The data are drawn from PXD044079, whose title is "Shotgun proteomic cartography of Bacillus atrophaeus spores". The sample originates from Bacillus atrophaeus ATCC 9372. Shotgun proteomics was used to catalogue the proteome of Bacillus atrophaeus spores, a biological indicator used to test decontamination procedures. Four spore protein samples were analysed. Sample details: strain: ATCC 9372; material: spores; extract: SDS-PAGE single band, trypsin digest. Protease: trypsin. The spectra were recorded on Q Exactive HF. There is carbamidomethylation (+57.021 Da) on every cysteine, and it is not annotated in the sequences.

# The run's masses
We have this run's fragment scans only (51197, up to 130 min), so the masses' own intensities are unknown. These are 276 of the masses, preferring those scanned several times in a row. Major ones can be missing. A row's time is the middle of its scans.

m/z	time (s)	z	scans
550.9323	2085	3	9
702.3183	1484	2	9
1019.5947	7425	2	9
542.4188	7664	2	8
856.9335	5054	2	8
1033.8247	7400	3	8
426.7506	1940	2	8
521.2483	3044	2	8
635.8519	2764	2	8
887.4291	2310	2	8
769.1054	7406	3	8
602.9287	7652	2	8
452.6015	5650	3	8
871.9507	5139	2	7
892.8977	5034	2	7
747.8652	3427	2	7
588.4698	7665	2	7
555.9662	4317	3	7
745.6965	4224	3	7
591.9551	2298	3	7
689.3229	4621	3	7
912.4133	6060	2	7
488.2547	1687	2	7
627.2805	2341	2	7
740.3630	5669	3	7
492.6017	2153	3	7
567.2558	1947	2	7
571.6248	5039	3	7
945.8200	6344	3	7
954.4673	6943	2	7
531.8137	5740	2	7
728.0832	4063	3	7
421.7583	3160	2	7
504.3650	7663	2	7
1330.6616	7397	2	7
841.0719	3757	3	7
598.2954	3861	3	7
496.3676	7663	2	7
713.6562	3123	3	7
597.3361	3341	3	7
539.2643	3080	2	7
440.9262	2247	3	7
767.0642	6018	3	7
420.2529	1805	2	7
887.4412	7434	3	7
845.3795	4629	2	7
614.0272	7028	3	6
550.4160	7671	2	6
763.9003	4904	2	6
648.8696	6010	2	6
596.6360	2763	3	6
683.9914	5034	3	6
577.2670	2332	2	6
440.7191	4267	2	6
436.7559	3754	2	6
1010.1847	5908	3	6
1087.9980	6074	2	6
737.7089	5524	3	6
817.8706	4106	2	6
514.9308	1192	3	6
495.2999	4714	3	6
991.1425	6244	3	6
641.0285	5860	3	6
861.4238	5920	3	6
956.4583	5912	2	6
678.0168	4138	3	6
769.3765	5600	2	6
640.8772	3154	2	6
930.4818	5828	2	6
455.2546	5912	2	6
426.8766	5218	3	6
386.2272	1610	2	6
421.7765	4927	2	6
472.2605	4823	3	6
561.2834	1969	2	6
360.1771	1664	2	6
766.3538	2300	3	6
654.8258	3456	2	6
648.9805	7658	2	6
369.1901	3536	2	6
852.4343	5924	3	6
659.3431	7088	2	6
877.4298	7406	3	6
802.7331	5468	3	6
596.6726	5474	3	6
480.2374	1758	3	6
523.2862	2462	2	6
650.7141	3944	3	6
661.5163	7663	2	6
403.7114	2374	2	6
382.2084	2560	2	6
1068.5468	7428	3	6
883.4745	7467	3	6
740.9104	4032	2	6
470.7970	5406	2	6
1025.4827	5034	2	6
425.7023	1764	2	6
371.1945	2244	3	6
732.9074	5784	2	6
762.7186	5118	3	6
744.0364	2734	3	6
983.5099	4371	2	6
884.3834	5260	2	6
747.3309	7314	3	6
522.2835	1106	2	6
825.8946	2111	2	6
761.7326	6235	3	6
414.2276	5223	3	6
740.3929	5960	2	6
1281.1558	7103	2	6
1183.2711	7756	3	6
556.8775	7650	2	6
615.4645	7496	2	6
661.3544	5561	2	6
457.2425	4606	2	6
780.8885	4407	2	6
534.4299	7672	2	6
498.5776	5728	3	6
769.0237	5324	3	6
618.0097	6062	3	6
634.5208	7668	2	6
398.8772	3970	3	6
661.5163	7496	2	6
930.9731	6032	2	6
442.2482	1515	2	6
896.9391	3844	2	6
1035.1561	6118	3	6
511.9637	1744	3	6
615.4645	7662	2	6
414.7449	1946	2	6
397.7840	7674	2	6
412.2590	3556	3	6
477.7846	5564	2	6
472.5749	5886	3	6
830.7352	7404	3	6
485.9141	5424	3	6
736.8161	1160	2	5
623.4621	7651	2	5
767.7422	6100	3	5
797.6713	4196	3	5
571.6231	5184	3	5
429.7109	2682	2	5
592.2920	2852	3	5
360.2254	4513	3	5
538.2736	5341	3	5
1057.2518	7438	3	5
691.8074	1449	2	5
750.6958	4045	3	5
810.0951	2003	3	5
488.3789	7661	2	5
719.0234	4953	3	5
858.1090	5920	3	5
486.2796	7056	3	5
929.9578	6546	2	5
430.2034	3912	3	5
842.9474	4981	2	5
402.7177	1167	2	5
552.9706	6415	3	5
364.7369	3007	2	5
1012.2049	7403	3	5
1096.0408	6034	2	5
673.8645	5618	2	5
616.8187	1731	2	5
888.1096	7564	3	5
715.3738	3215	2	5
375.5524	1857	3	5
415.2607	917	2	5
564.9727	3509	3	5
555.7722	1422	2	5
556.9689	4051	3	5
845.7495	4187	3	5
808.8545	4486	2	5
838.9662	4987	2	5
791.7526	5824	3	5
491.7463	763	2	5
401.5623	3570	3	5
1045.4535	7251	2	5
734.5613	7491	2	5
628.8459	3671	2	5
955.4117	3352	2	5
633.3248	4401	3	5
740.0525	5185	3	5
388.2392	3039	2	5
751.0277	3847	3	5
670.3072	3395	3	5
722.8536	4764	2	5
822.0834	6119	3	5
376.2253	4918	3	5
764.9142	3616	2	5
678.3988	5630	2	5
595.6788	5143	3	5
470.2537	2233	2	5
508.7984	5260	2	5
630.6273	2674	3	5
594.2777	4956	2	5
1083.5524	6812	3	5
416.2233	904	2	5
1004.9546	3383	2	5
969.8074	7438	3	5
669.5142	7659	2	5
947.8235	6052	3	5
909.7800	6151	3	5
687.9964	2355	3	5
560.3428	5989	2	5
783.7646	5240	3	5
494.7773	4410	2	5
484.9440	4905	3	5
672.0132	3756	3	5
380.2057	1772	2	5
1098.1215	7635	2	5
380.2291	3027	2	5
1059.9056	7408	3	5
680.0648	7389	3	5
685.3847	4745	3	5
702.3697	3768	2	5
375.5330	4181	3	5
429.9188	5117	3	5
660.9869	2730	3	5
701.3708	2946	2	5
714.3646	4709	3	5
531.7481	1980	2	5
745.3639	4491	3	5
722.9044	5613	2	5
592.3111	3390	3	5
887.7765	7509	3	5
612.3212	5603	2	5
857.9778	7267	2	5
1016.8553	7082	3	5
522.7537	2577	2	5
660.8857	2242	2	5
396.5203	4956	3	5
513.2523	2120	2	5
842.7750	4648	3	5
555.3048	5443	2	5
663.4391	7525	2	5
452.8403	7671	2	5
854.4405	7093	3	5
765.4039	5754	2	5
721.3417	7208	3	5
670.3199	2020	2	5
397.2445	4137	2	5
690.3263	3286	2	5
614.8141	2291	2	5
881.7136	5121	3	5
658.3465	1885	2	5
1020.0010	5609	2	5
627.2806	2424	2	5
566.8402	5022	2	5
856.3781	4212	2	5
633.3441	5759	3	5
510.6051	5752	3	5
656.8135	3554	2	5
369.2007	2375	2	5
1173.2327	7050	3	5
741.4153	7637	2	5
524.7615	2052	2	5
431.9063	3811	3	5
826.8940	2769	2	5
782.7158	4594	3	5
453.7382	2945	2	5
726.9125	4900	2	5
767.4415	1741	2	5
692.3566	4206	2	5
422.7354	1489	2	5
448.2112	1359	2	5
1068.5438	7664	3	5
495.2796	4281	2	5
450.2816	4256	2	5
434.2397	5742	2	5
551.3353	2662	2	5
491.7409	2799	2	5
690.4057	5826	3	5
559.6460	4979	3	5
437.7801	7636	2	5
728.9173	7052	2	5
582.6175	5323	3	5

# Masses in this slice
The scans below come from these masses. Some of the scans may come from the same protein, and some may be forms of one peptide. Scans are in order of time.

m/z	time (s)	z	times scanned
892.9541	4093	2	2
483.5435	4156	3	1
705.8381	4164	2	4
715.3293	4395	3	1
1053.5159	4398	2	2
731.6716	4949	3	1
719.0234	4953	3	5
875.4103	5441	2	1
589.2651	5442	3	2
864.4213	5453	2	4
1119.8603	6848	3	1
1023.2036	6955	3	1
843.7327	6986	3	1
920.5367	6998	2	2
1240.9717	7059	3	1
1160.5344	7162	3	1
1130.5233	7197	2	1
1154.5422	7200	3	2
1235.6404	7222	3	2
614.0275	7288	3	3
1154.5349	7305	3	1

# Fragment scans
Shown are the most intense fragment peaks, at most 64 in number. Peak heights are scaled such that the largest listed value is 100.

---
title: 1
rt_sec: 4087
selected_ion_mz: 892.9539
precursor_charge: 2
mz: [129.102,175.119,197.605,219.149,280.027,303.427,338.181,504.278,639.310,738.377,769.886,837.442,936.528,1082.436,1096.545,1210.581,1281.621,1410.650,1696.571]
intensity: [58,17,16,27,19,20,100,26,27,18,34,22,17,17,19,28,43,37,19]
Explained peaks:
- y1, 175.119
- y2, 338.181
- y5, 639.310
- y6, 738.377
- y7, 837.442
- y8, 936.528
- y9, 1096.545
- y10, 1210.581
- y11, 1281.621
- y12, 1410.650
- y13²⁺, 769.886
- b4, 504.278
- a2, 219.149
First choice: FVKEANCVVVSVDYR
Estimated confidence: almost certain
Next best: nothing close
From: Carboxylesterase (BATR1942_06670, A0ABN3ZDQ0)

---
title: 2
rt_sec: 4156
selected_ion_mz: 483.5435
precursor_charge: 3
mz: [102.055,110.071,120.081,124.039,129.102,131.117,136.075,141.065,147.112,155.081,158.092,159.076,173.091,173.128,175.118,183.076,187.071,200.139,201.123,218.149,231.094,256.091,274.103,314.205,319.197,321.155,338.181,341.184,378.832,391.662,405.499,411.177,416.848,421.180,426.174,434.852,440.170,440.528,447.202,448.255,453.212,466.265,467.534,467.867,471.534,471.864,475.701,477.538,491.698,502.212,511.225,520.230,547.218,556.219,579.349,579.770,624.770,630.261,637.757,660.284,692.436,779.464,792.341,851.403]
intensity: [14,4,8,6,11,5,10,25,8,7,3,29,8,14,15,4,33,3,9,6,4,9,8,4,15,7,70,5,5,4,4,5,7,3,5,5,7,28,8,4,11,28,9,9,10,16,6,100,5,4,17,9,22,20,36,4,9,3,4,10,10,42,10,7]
Explained peaks: none
First choice: not identified

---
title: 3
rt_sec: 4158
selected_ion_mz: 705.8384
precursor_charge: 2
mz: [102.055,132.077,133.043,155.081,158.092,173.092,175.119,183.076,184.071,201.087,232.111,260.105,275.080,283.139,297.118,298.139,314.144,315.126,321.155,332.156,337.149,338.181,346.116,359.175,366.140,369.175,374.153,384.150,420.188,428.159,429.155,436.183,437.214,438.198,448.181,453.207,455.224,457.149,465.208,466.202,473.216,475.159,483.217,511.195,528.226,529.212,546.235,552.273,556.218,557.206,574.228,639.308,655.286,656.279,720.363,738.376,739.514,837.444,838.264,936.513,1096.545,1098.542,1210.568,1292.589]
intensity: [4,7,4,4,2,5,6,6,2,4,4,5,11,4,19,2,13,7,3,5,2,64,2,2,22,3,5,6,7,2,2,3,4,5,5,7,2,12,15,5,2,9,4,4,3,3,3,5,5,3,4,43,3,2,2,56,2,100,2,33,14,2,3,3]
Compared with scan 1, the neutral mass is about 374.23 Da lighter. Shared peaks include that scan's y1, y2, y5, y6, y7, y8 and y9.
Explained peaks:
- y1, 175.119
- y2, 338.181
- y3, 453.207
- y4, 552.273
- y5, 639.308
- y6, 738.376
- y7, 837.444
- y8, 936.513
- y9, 1096.545
- b2, 201.087
- b3, 315.126
- b4, 475.159
- b5, 574.228
- y1-NH3, 158.092
- y2-NH3, 321.155
- y3-NH3, 436.183
- y6-H2O, 720.363
- b2-H2O, 183.076
- b3-H2O, 297.118
- b4-H2O, 457.149
- b5-H2O, 556.218
- b5-NH3, 557.206
- b6-H2O, 655.286
- a1, 102.055
- a2, 173.092
- a5, 546.235
- internal CV-CO, 232.111
- internal CV, 260.105
- internal NC, 275.080
- internal ANC, 346.116
- internal CVV, 359.175
- internal NCVV, 473.216
- imm C(cam), 133.043
First choice: EANCVVVSVDYR
Estimated confidence: almost certain
Next best: nothing close
From: Carboxylesterase (BATR1942_06670, A0ABN3ZDQ0)

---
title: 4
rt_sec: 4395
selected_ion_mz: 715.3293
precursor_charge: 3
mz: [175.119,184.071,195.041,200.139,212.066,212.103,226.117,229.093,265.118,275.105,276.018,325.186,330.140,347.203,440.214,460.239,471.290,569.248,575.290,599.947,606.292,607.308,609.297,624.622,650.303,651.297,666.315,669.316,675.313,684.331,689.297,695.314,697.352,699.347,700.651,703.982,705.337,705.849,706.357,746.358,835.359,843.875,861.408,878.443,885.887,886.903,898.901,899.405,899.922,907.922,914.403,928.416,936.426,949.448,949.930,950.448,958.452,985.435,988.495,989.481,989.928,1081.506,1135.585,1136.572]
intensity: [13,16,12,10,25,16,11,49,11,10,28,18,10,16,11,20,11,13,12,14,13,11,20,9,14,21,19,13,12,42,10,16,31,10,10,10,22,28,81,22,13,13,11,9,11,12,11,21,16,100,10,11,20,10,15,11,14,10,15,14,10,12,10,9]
Explained peaks:
- y4, 575.290
- y7, 878.443
- y9, 1135.585
- y15²⁺, 907.922
- y16²⁺, 958.452
- b2, 229.093
- b3, 330.140
- b10²⁺, 569.248
- y7-NH3, 861.408
- y8-H2O, 989.481
- y15-H2O²⁺, 898.901
- y15-NH3²⁺, 899.405
- y16-H2O²⁺, 949.448
- y16-NH3²⁺, 949.930
- b2-NH3, 212.066
First choice: NNTPSTNEIKEGFVWNQK with a calcium ion in place of two protons (+37.947 Da); the site is not settled
Estimated confidence: about even
Next best: nothing close
From: Carboxylesterase (BATR1942_06670, A0ABN3ZDQ0), if the peptide is right

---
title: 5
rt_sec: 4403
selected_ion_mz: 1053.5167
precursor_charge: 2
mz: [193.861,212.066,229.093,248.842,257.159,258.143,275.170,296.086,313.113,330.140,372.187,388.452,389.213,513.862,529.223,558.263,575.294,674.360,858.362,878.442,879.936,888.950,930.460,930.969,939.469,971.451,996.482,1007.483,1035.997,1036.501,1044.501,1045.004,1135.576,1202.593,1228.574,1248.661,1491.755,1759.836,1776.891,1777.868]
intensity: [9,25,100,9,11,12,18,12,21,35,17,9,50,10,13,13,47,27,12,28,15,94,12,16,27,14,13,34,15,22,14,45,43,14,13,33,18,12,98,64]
Explained peaks:
- y2, 275.170
- y3, 389.213
- y4, 575.294
- y5, 674.360
- y7, 878.442
- y8, 1007.483
- y9, 1135.576
- y10, 1248.661
- y12, 1491.755
- y15, 1776.891
- y15²⁺, 888.950
- y16²⁺, 939.469
- y17²⁺, 996.482
- b2, 229.093
- b3, 330.140
- b8, 858.362
- b9, 971.451
- b11, 1228.574
- y2-H2O, 257.159
- y2-NH3, 258.143
- y3-NH3, 372.187
- y4-NH3, 558.263
- y15-NH3, 1759.836
- y15-H2O²⁺, 879.936
- y16-H2O²⁺, 930.460
- y16-NH3²⁺, 930.969
- b2-NH3, 212.066
- b3-NH3, 313.113
- precursor-H2O²⁺, 1044.501
- precursor-NH3²⁺, 1045.004
- internal PSTNE, 529.223
First choice: NNTPSTNEIKEGFVWNQK
Estimated confidence: almost certain
Next best: nothing close
From: Carboxylesterase (BATR1942_06670, A0ABN3ZDQ0)

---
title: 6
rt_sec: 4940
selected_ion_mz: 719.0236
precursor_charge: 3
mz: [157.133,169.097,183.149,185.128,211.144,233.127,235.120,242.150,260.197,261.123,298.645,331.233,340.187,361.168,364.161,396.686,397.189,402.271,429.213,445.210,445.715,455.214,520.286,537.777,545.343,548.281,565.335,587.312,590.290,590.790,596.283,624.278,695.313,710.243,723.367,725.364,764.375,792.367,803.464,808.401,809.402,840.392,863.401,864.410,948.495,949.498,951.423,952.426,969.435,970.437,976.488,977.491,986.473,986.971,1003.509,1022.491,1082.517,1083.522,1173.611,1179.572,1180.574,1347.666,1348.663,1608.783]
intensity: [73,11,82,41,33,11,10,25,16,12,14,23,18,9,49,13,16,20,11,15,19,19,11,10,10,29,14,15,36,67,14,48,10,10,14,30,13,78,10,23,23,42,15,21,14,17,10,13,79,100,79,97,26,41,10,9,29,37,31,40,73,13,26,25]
Explained peaks:
- y2, 260.197
- y3, 331.233
- y4, 402.271
- y5, 565.335
- y6, 725.364
- y7, 840.392
- y8, 969.435
- y9, 1082.517
- y10, 1179.572
- y10²⁺, 590.290
- y12, 1347.666
- b2, 185.128
- b5, 548.281
- b7, 808.401
- b9, 976.488
- y8-H2O, 951.423
- y15-NH3²⁺, 864.410
- a2, 157.133
- a5, 520.286
- a9, 948.495
- internal PIE, 340.187
- internal PEH, 364.161
- internal PYPA, 429.213
- internal PIED, 455.214
- internal PEHPY, 624.278
- b7+i, 809.402
- a9+i, 949.498
- b9+i, 977.491
- y9+i, 1083.522
First choice: LAPEHPYPAPIEDCYAALK
Estimated confidence: almost certain
Next best: nothing close
From: Carboxylesterase (BATR1942_06670, A0ABN3ZDQ0)

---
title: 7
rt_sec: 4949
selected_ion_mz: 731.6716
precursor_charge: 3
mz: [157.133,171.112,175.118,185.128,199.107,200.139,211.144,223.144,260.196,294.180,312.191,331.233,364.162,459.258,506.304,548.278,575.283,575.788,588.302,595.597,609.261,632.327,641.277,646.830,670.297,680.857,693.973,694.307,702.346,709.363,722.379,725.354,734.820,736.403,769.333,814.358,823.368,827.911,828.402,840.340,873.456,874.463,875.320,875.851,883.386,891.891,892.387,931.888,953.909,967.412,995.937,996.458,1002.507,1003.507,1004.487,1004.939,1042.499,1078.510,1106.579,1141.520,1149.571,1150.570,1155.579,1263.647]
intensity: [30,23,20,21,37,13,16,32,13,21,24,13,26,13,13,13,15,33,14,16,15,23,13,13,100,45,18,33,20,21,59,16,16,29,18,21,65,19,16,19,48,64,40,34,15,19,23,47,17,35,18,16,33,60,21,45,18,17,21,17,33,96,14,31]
Explained peaks:
- y2, 260.196
- y3, 331.233
- y10²⁺, 609.261
- y14²⁺, 823.368
- y15²⁺, 891.891
- y17²⁺, 1004.939
- y17³⁺, 670.297
- y18³⁺, 693.973
- b2, 185.128
- b5, 548.278
- b13²⁺, 734.820
- b16²⁺, 931.888
- b17²⁺, 967.412
- y14-H2O²⁺, 814.358
- y15-NH3²⁺, 883.386
- y17-H2O²⁺, 995.937
- a2, 157.133
- internal PEH, 364.162
- y18³⁺+i, 694.307
- y15²⁺+i, 892.387
First choice: LAPEHPYPAPIEDCYAALK and a calcium ion in place of two protons (+37.947 Da), position not fixed by the fragments
Estimated confidence: about even
Next best: nothing close
From: Carboxylesterase (BATR1942_06670, A0ABN3ZDQ0), if the peptide is right

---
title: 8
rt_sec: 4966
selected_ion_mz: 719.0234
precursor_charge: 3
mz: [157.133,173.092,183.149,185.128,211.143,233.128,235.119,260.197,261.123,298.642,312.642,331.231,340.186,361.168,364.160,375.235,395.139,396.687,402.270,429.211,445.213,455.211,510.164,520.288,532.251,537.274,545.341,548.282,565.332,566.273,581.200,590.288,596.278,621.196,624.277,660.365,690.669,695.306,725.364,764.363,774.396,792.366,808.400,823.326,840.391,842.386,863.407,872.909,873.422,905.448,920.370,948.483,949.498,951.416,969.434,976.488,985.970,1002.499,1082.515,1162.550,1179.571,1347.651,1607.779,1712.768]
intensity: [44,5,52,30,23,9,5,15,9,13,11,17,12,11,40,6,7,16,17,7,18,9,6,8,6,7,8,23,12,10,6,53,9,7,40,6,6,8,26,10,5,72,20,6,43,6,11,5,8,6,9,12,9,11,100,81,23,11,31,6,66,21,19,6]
The same precursor as scan 6 and at about the same time. The peaks in common include that scan's y5, y6, y7, y8, y9, y10, y10²⁺ and y12.
Explained peaks:
- y2, 260.197
- y3, 331.231
- y4, 402.270
- y5, 565.332
- y6, 725.364
- y7, 840.391
- y8, 969.434
- y9, 1082.515
- y10, 1179.571
- y10²⁺, 590.288
- y12, 1347.651
- y14, 1607.779
- y17²⁺, 985.970
- b2, 185.128
- b5, 548.282
- b7, 808.400
- b8, 905.448
- b9, 976.488
- b10²⁺, 537.274
- y8-H2O, 951.416
- y10-NH3, 1162.550
- a2, 157.133
- a5, 520.288
- internal PI-CO, 183.149
- internal PI, 211.143
- internal PY-CO, 233.128
- internal HP, 235.119
- internal PY, 261.123
- internal PIE, 340.186
- internal PEH, 364.160
- internal CYA, 395.139
- internal PYPA, 429.211
- internal PIED, 455.211
- internal DCYA, 510.164
- internal PEHPY, 624.277
First choice: LAPEHPYPAPIEDCYAALK
Estimated confidence: almost certain
Next best: nothing close
From: Carboxylesterase (BATR1942_06670, A0ABN3ZDQ0)

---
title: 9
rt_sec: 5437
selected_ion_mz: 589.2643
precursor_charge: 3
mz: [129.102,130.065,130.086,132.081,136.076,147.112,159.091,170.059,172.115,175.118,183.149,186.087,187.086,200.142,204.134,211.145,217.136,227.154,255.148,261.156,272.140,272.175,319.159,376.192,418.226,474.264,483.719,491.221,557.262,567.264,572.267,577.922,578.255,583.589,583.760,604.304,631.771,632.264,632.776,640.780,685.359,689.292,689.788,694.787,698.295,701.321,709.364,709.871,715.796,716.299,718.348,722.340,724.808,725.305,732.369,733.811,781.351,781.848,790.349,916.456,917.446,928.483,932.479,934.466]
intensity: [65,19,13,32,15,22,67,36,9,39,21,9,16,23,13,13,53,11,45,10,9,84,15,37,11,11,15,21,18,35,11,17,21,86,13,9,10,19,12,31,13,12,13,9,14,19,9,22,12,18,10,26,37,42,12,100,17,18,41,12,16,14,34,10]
Explained peaks:
- y1, 175.118
- y3, 376.192
- y4, 491.221
- y5, 604.304
- y6, 718.348
- y8, 928.483
- y10²⁺, 583.760
- y11²⁺, 640.780
- y12²⁺, 698.295
- y13²⁺, 733.811
- y14²⁺, 790.349
- y6-NH3, 701.321
- y11-H2O²⁺, 631.771
- y11-NH3²⁺, 632.264
- y12-H2O²⁺, 689.292
- y13-H2O²⁺, 724.808
- y13-NH3²⁺, 725.305
- y14-H2O²⁺, 781.351
- y14-NH3²⁺, 781.848
- a2, 272.175
- precursor-NH3³⁺, 583.589
- internal PL-CO, 183.149
- internal NA, 186.087
- internal PL, 211.145
- imm W, 159.091
- y12-H2O²⁺+i, 689.788
First choice: WIADNAEPLNIDSNR + a calcium ion in place of two protons (+37.947 Da) (site open)
Estimated confidence: highly likely
Next best: nothing close
From: Carboxylesterase (BATR1942_06670, A0ABN3ZDQ0)

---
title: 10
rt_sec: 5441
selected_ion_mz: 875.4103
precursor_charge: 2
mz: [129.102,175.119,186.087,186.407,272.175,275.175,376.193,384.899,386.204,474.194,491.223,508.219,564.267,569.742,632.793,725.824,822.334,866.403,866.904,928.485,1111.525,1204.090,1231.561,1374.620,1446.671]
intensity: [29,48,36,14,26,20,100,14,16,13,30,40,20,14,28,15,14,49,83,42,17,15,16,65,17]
Explained peaks:
- y1, 175.119
- y3, 376.193
- y4, 491.223
- y8, 928.485
- y13²⁺, 725.824
- b4, 508.219
- b7, 822.334
- b12, 1374.620
- y4-NH3, 474.194
- y10-NH3, 1111.525
- a2, 272.175
- precursor-H2O²⁺, 866.403
- precursor-NH3²⁺, 866.904
- internal NA, 186.087
First choice: WIADNAEPLNIDSNR, carrying a sodium ion in place of a proton (+21.982 Da) at an undetermined site
Estimated confidence: about even
Next best: nothing close
From: Carboxylesterase (BATR1942_06670, A0ABN3ZDQ0), if the peptide is right

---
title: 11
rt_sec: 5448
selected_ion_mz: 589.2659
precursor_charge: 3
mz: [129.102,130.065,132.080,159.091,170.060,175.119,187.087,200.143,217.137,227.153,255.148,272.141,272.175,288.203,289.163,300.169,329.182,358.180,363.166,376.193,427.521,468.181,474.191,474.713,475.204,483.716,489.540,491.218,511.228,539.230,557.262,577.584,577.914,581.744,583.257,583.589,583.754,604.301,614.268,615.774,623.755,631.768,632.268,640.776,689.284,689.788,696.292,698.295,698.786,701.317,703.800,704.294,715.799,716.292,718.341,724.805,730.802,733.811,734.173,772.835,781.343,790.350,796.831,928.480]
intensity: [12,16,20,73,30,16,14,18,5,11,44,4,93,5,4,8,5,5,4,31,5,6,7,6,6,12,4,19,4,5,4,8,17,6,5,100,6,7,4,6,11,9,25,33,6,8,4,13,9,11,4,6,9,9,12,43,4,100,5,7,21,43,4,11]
Same precursor as scan 9 and at about the same time. Recurring here: scan 9's y5, y6, y8, y10²⁺, y11²⁺, y12²⁺, y13²⁺ and y14²⁺.
Explained peaks:
- y1, 175.119
- y2, 289.163
- y3, 376.193
- y4, 491.218
- y5, 604.301
- y6, 718.341
- y8, 928.480
- y10²⁺, 583.754
- y11²⁺, 640.776
- y12²⁺, 698.295
- y13²⁺, 733.811
- y13³⁺, 489.540
- y14²⁺, 790.350
- b2, 300.169
- y3-H2O, 358.180
- y4-NH3, 474.191
- y6-NH3, 701.317
- y9-H2O²⁺, 539.230
- y11-H2O²⁺, 631.768
- y11-NH3²⁺, 632.268
- y12-H2O²⁺, 689.284
- y12-NH3²⁺, 689.788
- y13-H2O²⁺, 724.805
- y14-H2O²⁺, 781.343
- a2, 272.175
- precursor-H2O³⁺, 583.257
- precursor-NH3³⁺, 583.589
- imm W, 159.091
First choice: WIADNAEPLNIDSNR plus a calcium ion in place of two protons (+37.947 Da), site not determined
Estimated confidence: highly likely
Next best: nothing close
From: Carboxylesterase (BATR1942_06670, A0ABN3ZDQ0)

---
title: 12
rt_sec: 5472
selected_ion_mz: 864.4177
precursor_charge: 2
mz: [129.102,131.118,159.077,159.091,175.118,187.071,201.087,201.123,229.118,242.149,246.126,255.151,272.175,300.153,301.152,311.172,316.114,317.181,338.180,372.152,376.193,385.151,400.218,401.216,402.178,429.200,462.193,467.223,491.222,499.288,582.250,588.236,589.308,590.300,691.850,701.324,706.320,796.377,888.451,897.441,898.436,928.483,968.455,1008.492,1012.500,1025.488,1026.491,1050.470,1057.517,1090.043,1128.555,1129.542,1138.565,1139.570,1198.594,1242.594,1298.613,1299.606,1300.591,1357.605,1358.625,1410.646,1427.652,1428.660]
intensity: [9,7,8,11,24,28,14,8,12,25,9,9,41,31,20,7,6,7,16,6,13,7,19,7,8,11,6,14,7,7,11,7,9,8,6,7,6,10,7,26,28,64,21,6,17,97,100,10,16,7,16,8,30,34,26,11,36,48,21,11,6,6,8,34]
Against scan 9, the neutral mass is about 37.95 Da lighter. Recurring here: scan 9's y1, y3, y4 and y8.
Explained peaks:
- y1, 175.118
- y3, 376.193
- y4, 491.222
- y8, 928.483
- y9, 1057.517
- y10, 1128.555
- y11, 1242.594
- y12, 1357.605
- y13, 1428.660
- y6-NH3, 701.324
- y13-H2O, 1410.646
- y13-NH3²⁺, 706.320
- a2, 272.175
- internal IAD, 300.153
- internal ADNA, 372.152
- imm W, 159.091
First choice: WIADNAEPLNIDSNR
Estimated confidence: almost certain
Next best: nothing close
From: Carboxylesterase (BATR1942_06670, A0ABN3ZDQ0)

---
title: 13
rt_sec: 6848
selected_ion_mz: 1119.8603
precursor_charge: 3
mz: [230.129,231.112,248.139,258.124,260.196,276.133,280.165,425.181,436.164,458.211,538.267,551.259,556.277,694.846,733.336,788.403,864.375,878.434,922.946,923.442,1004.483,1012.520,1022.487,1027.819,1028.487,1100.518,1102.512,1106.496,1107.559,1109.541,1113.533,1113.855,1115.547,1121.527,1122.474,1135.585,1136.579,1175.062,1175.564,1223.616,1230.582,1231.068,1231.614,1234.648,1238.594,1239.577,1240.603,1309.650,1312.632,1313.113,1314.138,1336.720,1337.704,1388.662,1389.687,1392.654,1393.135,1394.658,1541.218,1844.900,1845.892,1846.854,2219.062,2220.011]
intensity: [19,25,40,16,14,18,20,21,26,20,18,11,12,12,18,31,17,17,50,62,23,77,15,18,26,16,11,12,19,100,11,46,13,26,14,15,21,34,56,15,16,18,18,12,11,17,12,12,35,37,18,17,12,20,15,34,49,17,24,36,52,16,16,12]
Explained peaks:
- y2, 260.196
- y7, 788.403
- y12, 1388.662
- y12²⁺, 694.846
- y16, 1844.900
- y16²⁺, 922.946
- y17²⁺, 1004.483
- y19²⁺, 1109.541
- y20²⁺, 1175.062
- y21²⁺, 1239.577
- y22²⁺, 1313.113
- y23²⁺, 1393.135
- b2, 276.133
- b6, 733.336
- y10-NH3, 1100.518
- y21-H2O²⁺, 1230.582
- y21-NH3²⁺, 1231.068
- b2-H2O, 258.124
- b5-NH3, 556.277
- b9-H2O, 1122.474
- a2, 248.139
- precursor-H2O³⁺, 1113.855
- y16²⁺+i, 923.442
- y20²⁺+i, 1175.564
- y16+i, 1845.892
First choice: QFPSICFQ[Deamidated]MPLYPMIDDRNNTPSTNEIK
Estimated confidence: highly likely
Next best: nothing close
From: Carboxylesterase (BATR1942_06670, A0ABN3ZDQ0)

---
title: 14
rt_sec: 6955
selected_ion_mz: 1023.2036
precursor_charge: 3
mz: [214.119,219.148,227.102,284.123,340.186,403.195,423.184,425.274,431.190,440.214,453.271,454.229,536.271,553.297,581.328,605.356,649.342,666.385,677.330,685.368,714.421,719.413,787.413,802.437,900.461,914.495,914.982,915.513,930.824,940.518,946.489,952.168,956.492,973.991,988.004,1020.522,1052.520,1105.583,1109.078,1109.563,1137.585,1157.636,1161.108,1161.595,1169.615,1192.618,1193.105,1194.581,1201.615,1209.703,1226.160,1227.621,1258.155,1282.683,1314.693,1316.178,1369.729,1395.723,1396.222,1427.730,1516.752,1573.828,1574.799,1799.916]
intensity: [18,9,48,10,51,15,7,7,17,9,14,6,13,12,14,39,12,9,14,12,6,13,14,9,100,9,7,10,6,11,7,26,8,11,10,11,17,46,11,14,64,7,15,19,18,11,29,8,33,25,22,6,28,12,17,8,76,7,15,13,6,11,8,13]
Explained peaks:
- y6, 714.421
- y8, 940.518
- y10, 1209.703
- y10²⁺, 605.356
- y12²⁺, 719.413
- y15²⁺, 914.495
- y16²⁺, 988.004
- y17²⁺, 1052.520
- y18²⁺, 1109.078
- y19²⁺, 1137.585
- y20²⁺, 1201.615
- y21²⁺, 1258.155
- y22²⁺, 1314.693
- y24²⁺, 1427.730
- y24³⁺, 952.168
- b2, 214.119
- b4, 440.214
- b5, 553.297
- b6, 666.385
- y17-CH4SO²⁺, 1020.522
- y19-CH4SO²⁺, 1105.583
- y20-CH4SO²⁺, 1169.615
- y20-H2O²⁺, 1192.618
- y20-NH3²⁺, 1193.105
- y21-CH4SO²⁺, 1226.160
- b4-NH3, 423.184
- b5-NH3, 536.271
- internal PEL, 340.186
- internal PELL, 453.271
- internal NPEL, 454.229
- internal PELLQ, 581.328
First choice: VNPELLQGLEM[Oxidation]FQDLDLRPENLQAIR
Estimated confidence: almost certain
Next best: nothing close
From: Carboxylesterase (BATR1942_06670, A0ABN3ZDQ0)

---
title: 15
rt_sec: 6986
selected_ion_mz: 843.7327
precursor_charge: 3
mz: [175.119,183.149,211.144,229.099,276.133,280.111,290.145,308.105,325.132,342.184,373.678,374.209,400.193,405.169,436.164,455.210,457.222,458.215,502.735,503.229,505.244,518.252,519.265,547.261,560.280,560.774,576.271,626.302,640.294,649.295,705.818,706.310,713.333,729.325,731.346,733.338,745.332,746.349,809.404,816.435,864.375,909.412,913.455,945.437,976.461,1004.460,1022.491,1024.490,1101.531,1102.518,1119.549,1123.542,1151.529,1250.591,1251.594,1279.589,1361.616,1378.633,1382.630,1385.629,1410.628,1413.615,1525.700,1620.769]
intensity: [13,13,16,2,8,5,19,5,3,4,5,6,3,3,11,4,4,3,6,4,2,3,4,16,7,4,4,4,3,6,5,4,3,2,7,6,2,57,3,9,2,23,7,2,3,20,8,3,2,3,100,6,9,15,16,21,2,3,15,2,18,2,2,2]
Explained peaks:
- y1, 175.119
- y2, 290.145
- y3, 405.169
- y4, 518.252
- y5, 649.295
- y6, 746.349
- y6²⁺, 373.678
- y7, 909.412
- y7²⁺, 455.210
- y8, 1022.491
- y9, 1119.549
- y9²⁺, 560.280
- y10, 1250.591
- b3, 400.193
- b4, 547.261
- b6, 731.346
- b8, 1004.460
- b8²⁺, 502.735
- b9, 1151.529
- b9²⁺, 576.271
- b10, 1279.589
- b10²⁺, 640.294
- b11, 1410.628
- b11²⁺, 705.818
- b13, 1620.769
- y6-NH3, 729.325
- y9-H2O, 1101.531
- y9-NH3, 1102.518
- y11-NH3, 1361.616
- b5-H2O, 626.302
- b6-H2O, 713.333
- b12-H2O²⁺, 745.332
- a4, 519.265
- a8, 976.461
- a9, 1123.542
- a10, 1251.594
- a11, 1382.630
- internal PL-CO, 183.149
- internal PL, 211.144
- internal MP, 229.099
- internal QF, 276.133
- internal CF-CO, 280.111
- internal CF, 308.105
- internal MPL, 342.184
- internal PLY, 374.209
- internal CFQ, 436.164
- internal MPLY, 505.244
- internal PSICFQ, 733.338
First choice: DRQFPSICFQMPLYPMIDDR
Estimated confidence: almost certain
Next best: nothing close
From: Carboxylesterase (BATR1942_06670, A0ABN3ZDQ0)

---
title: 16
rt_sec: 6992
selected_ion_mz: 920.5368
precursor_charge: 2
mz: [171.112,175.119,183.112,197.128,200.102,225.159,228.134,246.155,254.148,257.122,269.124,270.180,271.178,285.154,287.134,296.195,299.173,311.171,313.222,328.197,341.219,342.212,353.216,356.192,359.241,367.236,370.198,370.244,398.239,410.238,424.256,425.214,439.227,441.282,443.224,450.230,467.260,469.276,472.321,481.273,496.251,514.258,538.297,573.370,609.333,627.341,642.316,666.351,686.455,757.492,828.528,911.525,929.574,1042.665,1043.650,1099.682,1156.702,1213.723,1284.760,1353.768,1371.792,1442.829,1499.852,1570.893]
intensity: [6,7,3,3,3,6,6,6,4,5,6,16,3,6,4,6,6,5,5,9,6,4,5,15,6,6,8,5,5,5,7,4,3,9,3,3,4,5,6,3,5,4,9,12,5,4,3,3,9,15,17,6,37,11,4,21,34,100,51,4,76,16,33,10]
Explained peaks:
- y1, 175.119
- y2, 246.155
- y3, 359.241
- y4, 472.321
- y5, 573.370
- y6, 686.455
- y7, 757.492
- y8, 828.528
- y9, 929.574
- y10, 1042.665
- y11, 1099.682
- y12, 1156.702
- y13, 1213.723
- y14, 1284.760
- y15, 1371.792
- y16, 1442.829
- y17, 1499.852
- y18, 1570.893
- b2, 171.112
- b3, 270.180
- b4, 341.219
- b5, 398.239
- b6, 469.276
- b8, 627.341
- y3-NH3, 342.212
- b7-H2O, 538.297
- b8-H2O, 609.333
- b9-H2O, 666.351
- a4, 313.222
- a5, 370.244
- a6, 441.282
- precursor-H2O²⁺, 911.525
- internal AGA, 200.102
- internal GVA, 228.134
- internal GVAG, 285.154
- internal AGAS, 287.134
- internal VAGA, 299.173
First choice: IGVAGASAGGGLTAALTLLAR
Estimated confidence: almost certain
Next best: nothing close
From: Carboxylesterase (BATR1942_06670, A0ABN3ZDQ0)

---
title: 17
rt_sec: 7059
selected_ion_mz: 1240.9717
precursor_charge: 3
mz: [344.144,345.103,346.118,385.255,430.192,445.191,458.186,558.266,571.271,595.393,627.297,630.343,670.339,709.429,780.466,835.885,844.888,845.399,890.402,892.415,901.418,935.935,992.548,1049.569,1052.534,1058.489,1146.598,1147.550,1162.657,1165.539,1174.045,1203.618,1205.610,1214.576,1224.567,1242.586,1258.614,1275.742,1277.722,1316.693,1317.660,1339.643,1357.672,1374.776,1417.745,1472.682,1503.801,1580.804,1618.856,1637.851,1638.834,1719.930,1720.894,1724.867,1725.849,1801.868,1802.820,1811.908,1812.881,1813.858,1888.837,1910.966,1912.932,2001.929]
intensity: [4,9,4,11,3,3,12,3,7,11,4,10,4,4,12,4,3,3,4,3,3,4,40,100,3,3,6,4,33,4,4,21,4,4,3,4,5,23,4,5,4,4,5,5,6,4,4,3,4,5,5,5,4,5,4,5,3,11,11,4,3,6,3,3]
Explained peaks:
- y3, 385.255
- y5, 595.393
- y6, 709.429
- y7, 780.466
- y9, 992.548
- y10, 1049.569
- y11, 1162.657
- y12, 1275.742
- y15, 1618.856
- y16, 1719.930
- b7, 890.402
- b9, 1058.489
- b11, 1258.614
- b12, 1357.672
- b13, 1472.682
- b15²⁺, 844.888
- b16, 1801.868
- b16²⁺, 901.418
- b21²⁺, 1174.045
- b10-H2O²⁺, 571.271
- b12-H2O, 1339.643
- b12-H2O²⁺, 670.339
- b15-H2O²⁺, 835.885
- b16-H2O²⁺, 892.415
- b17-H2O²⁺, 935.935
- b21-NH3²⁺, 1165.539
- b22-H2O²⁺, 1214.576
- internal VDE, 344.144
- internal DESL, 445.191
First choice: EEISQM[Oxidation]RPATVVDESLSLTDEVILGPDANPLPLR
Estimated confidence: almost certain
Next best: nothing close
From: Carboxylesterase (BATR1942_06670, A0ABN3ZDQ0)

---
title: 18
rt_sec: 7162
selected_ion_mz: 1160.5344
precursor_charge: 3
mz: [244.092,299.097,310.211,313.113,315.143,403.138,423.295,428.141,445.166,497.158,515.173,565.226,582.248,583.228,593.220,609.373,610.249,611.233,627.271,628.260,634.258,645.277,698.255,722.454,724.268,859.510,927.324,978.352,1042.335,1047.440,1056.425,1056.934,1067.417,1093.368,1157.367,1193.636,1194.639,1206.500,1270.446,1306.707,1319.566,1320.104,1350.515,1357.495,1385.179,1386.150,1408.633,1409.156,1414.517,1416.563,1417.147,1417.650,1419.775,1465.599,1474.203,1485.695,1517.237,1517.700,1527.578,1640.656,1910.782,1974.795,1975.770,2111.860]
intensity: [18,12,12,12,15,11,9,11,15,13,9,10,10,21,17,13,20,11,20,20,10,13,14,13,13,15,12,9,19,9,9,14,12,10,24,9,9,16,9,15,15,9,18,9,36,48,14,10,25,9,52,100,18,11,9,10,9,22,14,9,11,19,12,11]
Explained peaks:
- y4, 583.228
- y5, 698.255
- y7, 927.324
- y8, 1042.335
- y9, 1157.367
- y10, 1270.446
- y11, 1357.495
- y12, 1414.517
- y13, 1527.578
- y14, 1640.656
- y18, 1974.795
- y19, 2111.860
- y19²⁺, 1056.425
- y25²⁺, 1417.147
- y27²⁺, 1517.237
- b4, 445.166
- b6, 645.277
- y4-H2O, 565.226
- y5-CH4SO, 634.258
- y8-CH4SO, 978.352
- y12-CH4SO, 1350.515
- y19-H2O²⁺, 1047.440
- y25-NH3²⁺, 1408.633
- b3-NH3, 299.097
- b4-NH3, 428.141
- b5-NH3, 515.173
- b6-H2O, 627.271
- b6-NH3, 628.260
- internal LPV, 310.211
- internal LPVL, 423.295
- internal PVLLW, 609.373
- internal PVLLWI, 722.454
- y19²⁺+i, 1056.934
- y25²⁺+i, 1417.650
First choice: SNNESLPVLLWIHGGGYILGSIDDNDDTCM[Oxidation]R picked at isotope +2
Estimated confidence: more likely than not
Next best: SN[Deamidated]NESLPVLLWIHGGGYILGSIDDNDDTCM[Oxidation]R picked at isotope +1, less likely
A deamidated peptide is hard to tell from a heavier isotope of the unmodified one.
From: Carboxylesterase (BATR1942_06670, A0ABN3ZDQ0)

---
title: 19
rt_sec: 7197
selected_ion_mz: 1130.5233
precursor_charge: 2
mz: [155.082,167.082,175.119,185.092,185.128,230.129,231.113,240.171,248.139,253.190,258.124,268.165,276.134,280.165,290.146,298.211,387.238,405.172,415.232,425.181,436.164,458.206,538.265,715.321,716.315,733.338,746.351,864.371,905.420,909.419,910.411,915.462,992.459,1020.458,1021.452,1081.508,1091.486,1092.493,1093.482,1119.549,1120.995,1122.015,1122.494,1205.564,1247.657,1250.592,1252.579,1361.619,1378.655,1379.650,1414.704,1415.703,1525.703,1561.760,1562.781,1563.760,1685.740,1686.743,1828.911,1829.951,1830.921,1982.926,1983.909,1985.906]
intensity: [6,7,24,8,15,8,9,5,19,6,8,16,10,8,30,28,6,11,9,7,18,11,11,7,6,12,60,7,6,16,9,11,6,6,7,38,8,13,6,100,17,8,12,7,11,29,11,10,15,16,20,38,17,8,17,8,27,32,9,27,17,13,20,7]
Explained peaks:
- y1, 175.119
- y2, 290.146
- y3, 405.172
- y6, 746.351
- y7, 909.419
- y9, 1119.549
- y10, 1250.592
- y11, 1378.655
- y12, 1525.703
- y13, 1685.740
- y16, 1982.926
- b2, 276.134
- b6, 733.338
- y11-NH3, 1361.619
- b2-H2O, 258.124
- b6-H2O, 715.321
- b6-NH3, 716.315
- a2, 248.139
- internal PS-H2O, 167.082
- internal PS, 185.092
- internal CFQ, 436.164
- internal PSIC, 458.206
- y11+i, 1379.650
- y13+i, 1686.743
First choice: QFPSICFQMPLYPMIDDR picked at isotope +2
Estimated confidence: highly likely
Next best: nothing close
From: Carboxylesterase (BATR1942_06670, A0ABN3ZDQ0)

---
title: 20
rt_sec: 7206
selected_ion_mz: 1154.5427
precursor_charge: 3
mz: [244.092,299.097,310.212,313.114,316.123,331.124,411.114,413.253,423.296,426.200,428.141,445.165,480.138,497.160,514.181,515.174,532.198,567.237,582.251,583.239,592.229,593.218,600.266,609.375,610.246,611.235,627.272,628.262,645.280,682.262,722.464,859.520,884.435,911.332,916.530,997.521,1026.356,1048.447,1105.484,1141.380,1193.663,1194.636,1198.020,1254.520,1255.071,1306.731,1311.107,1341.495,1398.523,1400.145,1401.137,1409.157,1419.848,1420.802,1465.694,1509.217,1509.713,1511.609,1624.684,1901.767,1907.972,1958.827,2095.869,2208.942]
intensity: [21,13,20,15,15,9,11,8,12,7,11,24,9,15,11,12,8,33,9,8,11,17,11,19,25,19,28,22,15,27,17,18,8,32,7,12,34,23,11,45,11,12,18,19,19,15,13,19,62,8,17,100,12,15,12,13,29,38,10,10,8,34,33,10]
Explained peaks:
- y4, 567.237
- y5, 682.262
- y7, 911.332
- y8, 1026.356
- y9, 1141.380
- y11, 1341.495
- y12, 1398.523
- y13, 1511.609
- y14, 1624.684
- y17, 1901.767
- y18, 1958.827
- y19, 2095.869
- y19²⁺, 1048.447
- y20, 2208.942
- y21²⁺, 1198.020
- y23²⁺, 1311.107
- y25²⁺, 1409.157
- y26²⁺, 1465.694
- y27²⁺, 1509.217
- b3, 316.123
- b4, 445.165
- b5, 532.198
- b6, 645.280
- y25-H2O²⁺, 1400.145
- b3-NH3, 299.097
- b4-NH3, 428.141
- b5-H2O, 514.181
- b5-NH3, 515.174
- b6-H2O, 627.272
- b6-NH3, 628.262
- internal NE, 244.092
- internal LPV, 310.212
- internal NES-H2O, 313.114
- internal NES, 331.124
- internal LLW, 413.253
- internal LPVL, 423.296
- internal PVLLW, 609.375
- y27²⁺+i, 1509.713
First choice: SNNESLPVLLWIHGGGYILGSIDDNDDTCMR
Estimated confidence: almost certain
Next best: nothing close
From: Carboxylesterase (BATR1942_06670, A0ABN3ZDQ0)

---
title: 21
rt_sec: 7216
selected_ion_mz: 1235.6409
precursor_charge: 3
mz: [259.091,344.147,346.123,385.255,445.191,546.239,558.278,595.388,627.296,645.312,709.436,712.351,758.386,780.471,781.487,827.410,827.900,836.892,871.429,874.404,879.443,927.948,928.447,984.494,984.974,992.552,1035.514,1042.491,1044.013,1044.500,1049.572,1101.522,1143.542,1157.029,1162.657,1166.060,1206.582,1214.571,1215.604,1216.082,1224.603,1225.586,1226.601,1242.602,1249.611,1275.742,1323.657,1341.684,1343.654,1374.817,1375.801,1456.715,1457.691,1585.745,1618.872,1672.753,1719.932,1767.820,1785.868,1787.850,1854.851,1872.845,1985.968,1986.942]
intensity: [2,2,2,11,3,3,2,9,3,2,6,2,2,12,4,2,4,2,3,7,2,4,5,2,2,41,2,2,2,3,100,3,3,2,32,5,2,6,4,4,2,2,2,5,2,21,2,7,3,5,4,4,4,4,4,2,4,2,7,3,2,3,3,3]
Compared with scan 17, the neutral mass is about 15.99 Da lighter. Shared peaks include that scan's y6, y7, y9, y10, y11, y12, y15 and y16. Moved by the same mass: that scan's b7 to 874.404, b9 to 1042.491, b11 to 1242.602, b12 to 1341.684, b13 to 1456.715.
Explained peaks:
- y3, 385.255
- y5, 595.388
- y6, 709.436
- y7, 780.471
- y9, 992.552
- y10, 1049.572
- y11, 1162.657
- y12, 1275.742
- y13, 1374.817
- y15, 1618.872
- y16, 1719.932
- b2, 259.091
- b7, 874.404
- b9, 1042.491
- b10, 1143.542
- b11, 1242.602
- b12, 1341.684
- b13, 1456.715
- b14, 1585.745
- b15, 1672.753
- b15²⁺, 836.892
- b16, 1785.868
- b18, 1985.968
- b19²⁺, 1044.013
- b20²⁺, 1101.522
- b21²⁺, 1166.060
- b22²⁺, 1215.604
- b11-H2O, 1224.603
- b11-NH3, 1225.586
- b12-H2O, 1323.657
- b15-H2O²⁺, 827.900
- b17-H2O²⁺, 927.948
- b17-NH3²⁺, 928.447
- b18-H2O²⁺, 984.494
- b18-NH3²⁺, 984.974
- b19-NH3²⁺, 1035.514
- b21-H2O²⁺, 1157.029
- b22-H2O²⁺, 1206.582
- internal VDE, 344.147
- internal TDE, 346.123
- internal DESL, 445.191
First choice: EEISQMRPATVVDESLSLTDEVILGPDANPLPLR
Estimated confidence: almost certain
Next best: nothing close
From: Carboxylesterase (BATR1942_06670, A0ABN3ZDQ0)

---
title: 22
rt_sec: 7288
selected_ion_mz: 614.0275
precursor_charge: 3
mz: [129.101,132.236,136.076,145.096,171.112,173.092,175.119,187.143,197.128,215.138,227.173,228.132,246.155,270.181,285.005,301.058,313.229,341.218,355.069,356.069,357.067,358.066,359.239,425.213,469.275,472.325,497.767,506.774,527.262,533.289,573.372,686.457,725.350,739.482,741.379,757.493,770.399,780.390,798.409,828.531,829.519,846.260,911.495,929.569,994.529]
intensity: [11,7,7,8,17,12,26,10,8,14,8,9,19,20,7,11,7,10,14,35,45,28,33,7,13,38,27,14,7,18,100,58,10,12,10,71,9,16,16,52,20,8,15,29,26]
The same neutral mass as scan 16, in a different charge state, but 5 min later. Recurring here: scan 16's y2, y3, y4, y5, y6, y7, y8 and y9.
Explained peaks:
- y1, 175.119
- y2, 246.155
- y3, 359.239
- y4, 472.325
- y5, 573.372
- y6, 686.457
- y7, 757.493
- y8, 828.531
- y9, 929.569
- b2, 171.112
- b3, 270.181
- b4, 341.218
- b6, 469.275
- b10, 741.379
- b11, 798.409
- b12, 911.495
- y7-H2O, 739.482
- b11-H2O, 780.390
- b13-H2O, 994.529
- internal TA-CO, 145.096
- internal TA, 173.092
- internal LT-CO, 187.143
- internal LT-H2O, 197.128
- internal LT, 215.138
- internal LL, 227.173
- internal GVA, 228.132
First choice: IGVAGASAGGGLTAALTLLAR
Estimated confidence: almost certain
Next best: nothing close
From: Carboxylesterase (BATR1942_06670, A0ABN3ZDQ0)

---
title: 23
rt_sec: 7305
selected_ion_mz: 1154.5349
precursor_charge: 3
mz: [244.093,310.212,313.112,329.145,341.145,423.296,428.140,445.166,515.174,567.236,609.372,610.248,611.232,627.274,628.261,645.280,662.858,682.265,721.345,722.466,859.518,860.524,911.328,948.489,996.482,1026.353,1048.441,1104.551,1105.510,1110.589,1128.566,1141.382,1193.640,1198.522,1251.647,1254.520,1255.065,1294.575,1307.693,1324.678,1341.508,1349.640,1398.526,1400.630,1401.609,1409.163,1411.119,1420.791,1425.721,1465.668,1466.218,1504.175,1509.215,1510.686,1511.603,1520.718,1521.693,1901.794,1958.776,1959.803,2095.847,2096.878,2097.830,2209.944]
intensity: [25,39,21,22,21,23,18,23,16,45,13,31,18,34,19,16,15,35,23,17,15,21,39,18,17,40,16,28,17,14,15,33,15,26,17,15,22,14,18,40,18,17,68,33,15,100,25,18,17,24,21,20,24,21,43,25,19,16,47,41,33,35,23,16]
Same precursor as scan 20, but 2 min later. The peaks in common include that scan's y11, y12, y13, y17, y19, y19²⁺, y25²⁺ and y27²⁺.
Explained peaks:
- y4, 567.236
- y5, 682.265
- y7, 911.328
- y8, 1026.353
- y9, 1141.382
- y11, 1341.508
- y12, 1398.526
- y13, 1511.603
- y17, 1901.794
- y19, 2095.847
- y19²⁺, 1048.441
- y25²⁺, 1409.163
- y27²⁺, 1509.215
- b4, 445.166
- b6, 645.280
- b4-NH3, 428.140
- b5-NH3, 515.174
- b6-H2O, 627.274
- b6-NH3, 628.261
- internal NE, 244.093
- internal LPV, 310.212
- internal LPVL, 423.296
- internal PVLLW, 609.372
First choice: SNNESLPVLLWIHGGGYILGSIDDNDDTCMR
Estimated confidence: highly likely
Next best: nothing close
From: Carboxylesterase (BATR1942_06670, A0ABN3ZDQ0)

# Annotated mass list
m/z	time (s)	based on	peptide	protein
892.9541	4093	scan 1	FVKEANCVVVSVDYR	Carboxylesterase (A0ABN3ZDQ0)
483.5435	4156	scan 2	unknown	-
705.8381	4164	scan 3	EANCVVVSVDYR	Carboxylesterase (A0ABN3ZDQ0)
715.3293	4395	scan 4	NNTPSTNEIKEGFVWNQK plus a calcium ion in place of two protons (+37.947 Da), site not determined (only a guess)	Carboxylesterase (A0ABN3ZDQ0), if the peptide is right
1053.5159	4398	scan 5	NNTPSTNEIKEGFVWNQK	Carboxylesterase (A0ABN3ZDQ0)
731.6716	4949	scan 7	LAPEHPYPAPIEDCYAALK + a calcium ion in place of two protons (+37.947 Da) (site open) (only a guess)	Carboxylesterase (A0ABN3ZDQ0), if the peptide is right
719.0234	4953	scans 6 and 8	LAPEHPYPAPIEDCYAALK	Carboxylesterase (A0ABN3ZDQ0)
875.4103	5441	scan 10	WIADNAEPLNIDSNR plus a sodium ion in place of a proton (+21.982 Da), site not determined (only a guess)	Carboxylesterase (A0ABN3ZDQ0), if the peptide is right
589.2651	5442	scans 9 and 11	WIADNAEPLNIDSNR with a calcium ion in place of two protons (+37.947 Da); the site is not settled	Carboxylesterase (A0ABN3ZDQ0)
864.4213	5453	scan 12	WIADNAEPLNIDSNR	Carboxylesterase (A0ABN3ZDQ0)
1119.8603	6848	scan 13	QFPSICFQ[Deamidated]MPLYPMIDDRNNTPSTNEIK	Carboxylesterase (A0ABN3ZDQ0)
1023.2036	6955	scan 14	VNPELLQGLEM[Oxidation]FQDLDLRPENLQAIR	Carboxylesterase (A0ABN3ZDQ0)
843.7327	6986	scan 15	DRQFPSICFQMPLYPMIDDR	Carboxylesterase (A0ABN3ZDQ0)
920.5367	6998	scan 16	IGVAGASAGGGLTAALTLLAR	Carboxylesterase (A0ABN3ZDQ0)
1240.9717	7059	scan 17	EEISQM[Oxidation]RPATVVDESLSLTDEVILGPDANPLPLR	Carboxylesterase (A0ABN3ZDQ0)
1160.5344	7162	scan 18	SNNESLPVLLWIHGGGYILGSIDDNDDTCM[Oxidation]R picked at isotope +2 (uncertain)	Carboxylesterase (A0ABN3ZDQ0)
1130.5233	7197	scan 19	QFPSICFQMPLYPMIDDR picked at isotope +2	Carboxylesterase (A0ABN3ZDQ0)
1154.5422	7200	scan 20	SNNESLPVLLWIHGGGYILGSIDDNDDTCMR	Carboxylesterase (A0ABN3ZDQ0)
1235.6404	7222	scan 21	EEISQMRPATVVDESLSLTDEVILGPDANPLPLR	Carboxylesterase (A0ABN3ZDQ0)
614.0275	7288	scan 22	IGVAGASAGGGLTAALTLLAR	Carboxylesterase (A0ABN3ZDQ0)
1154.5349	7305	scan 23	SNNESLPVLLWIHGGGYILGSIDDNDDTCMR	Carboxylesterase (A0ABN3ZDQ0)

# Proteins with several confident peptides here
- Scans 1, 3, 5, 6, 8, 9, 11, 12, 13, 14, 15, 16, 17, 18, 19, 20, 21, 22 and 23: 12 peptides of Carboxylesterase (BATR1942_06670, A0ABN3ZDQ0). These scans cover residues 5-64 and 70-208 of its 318 residues. Scans 4, 7 and 10 may belong here too.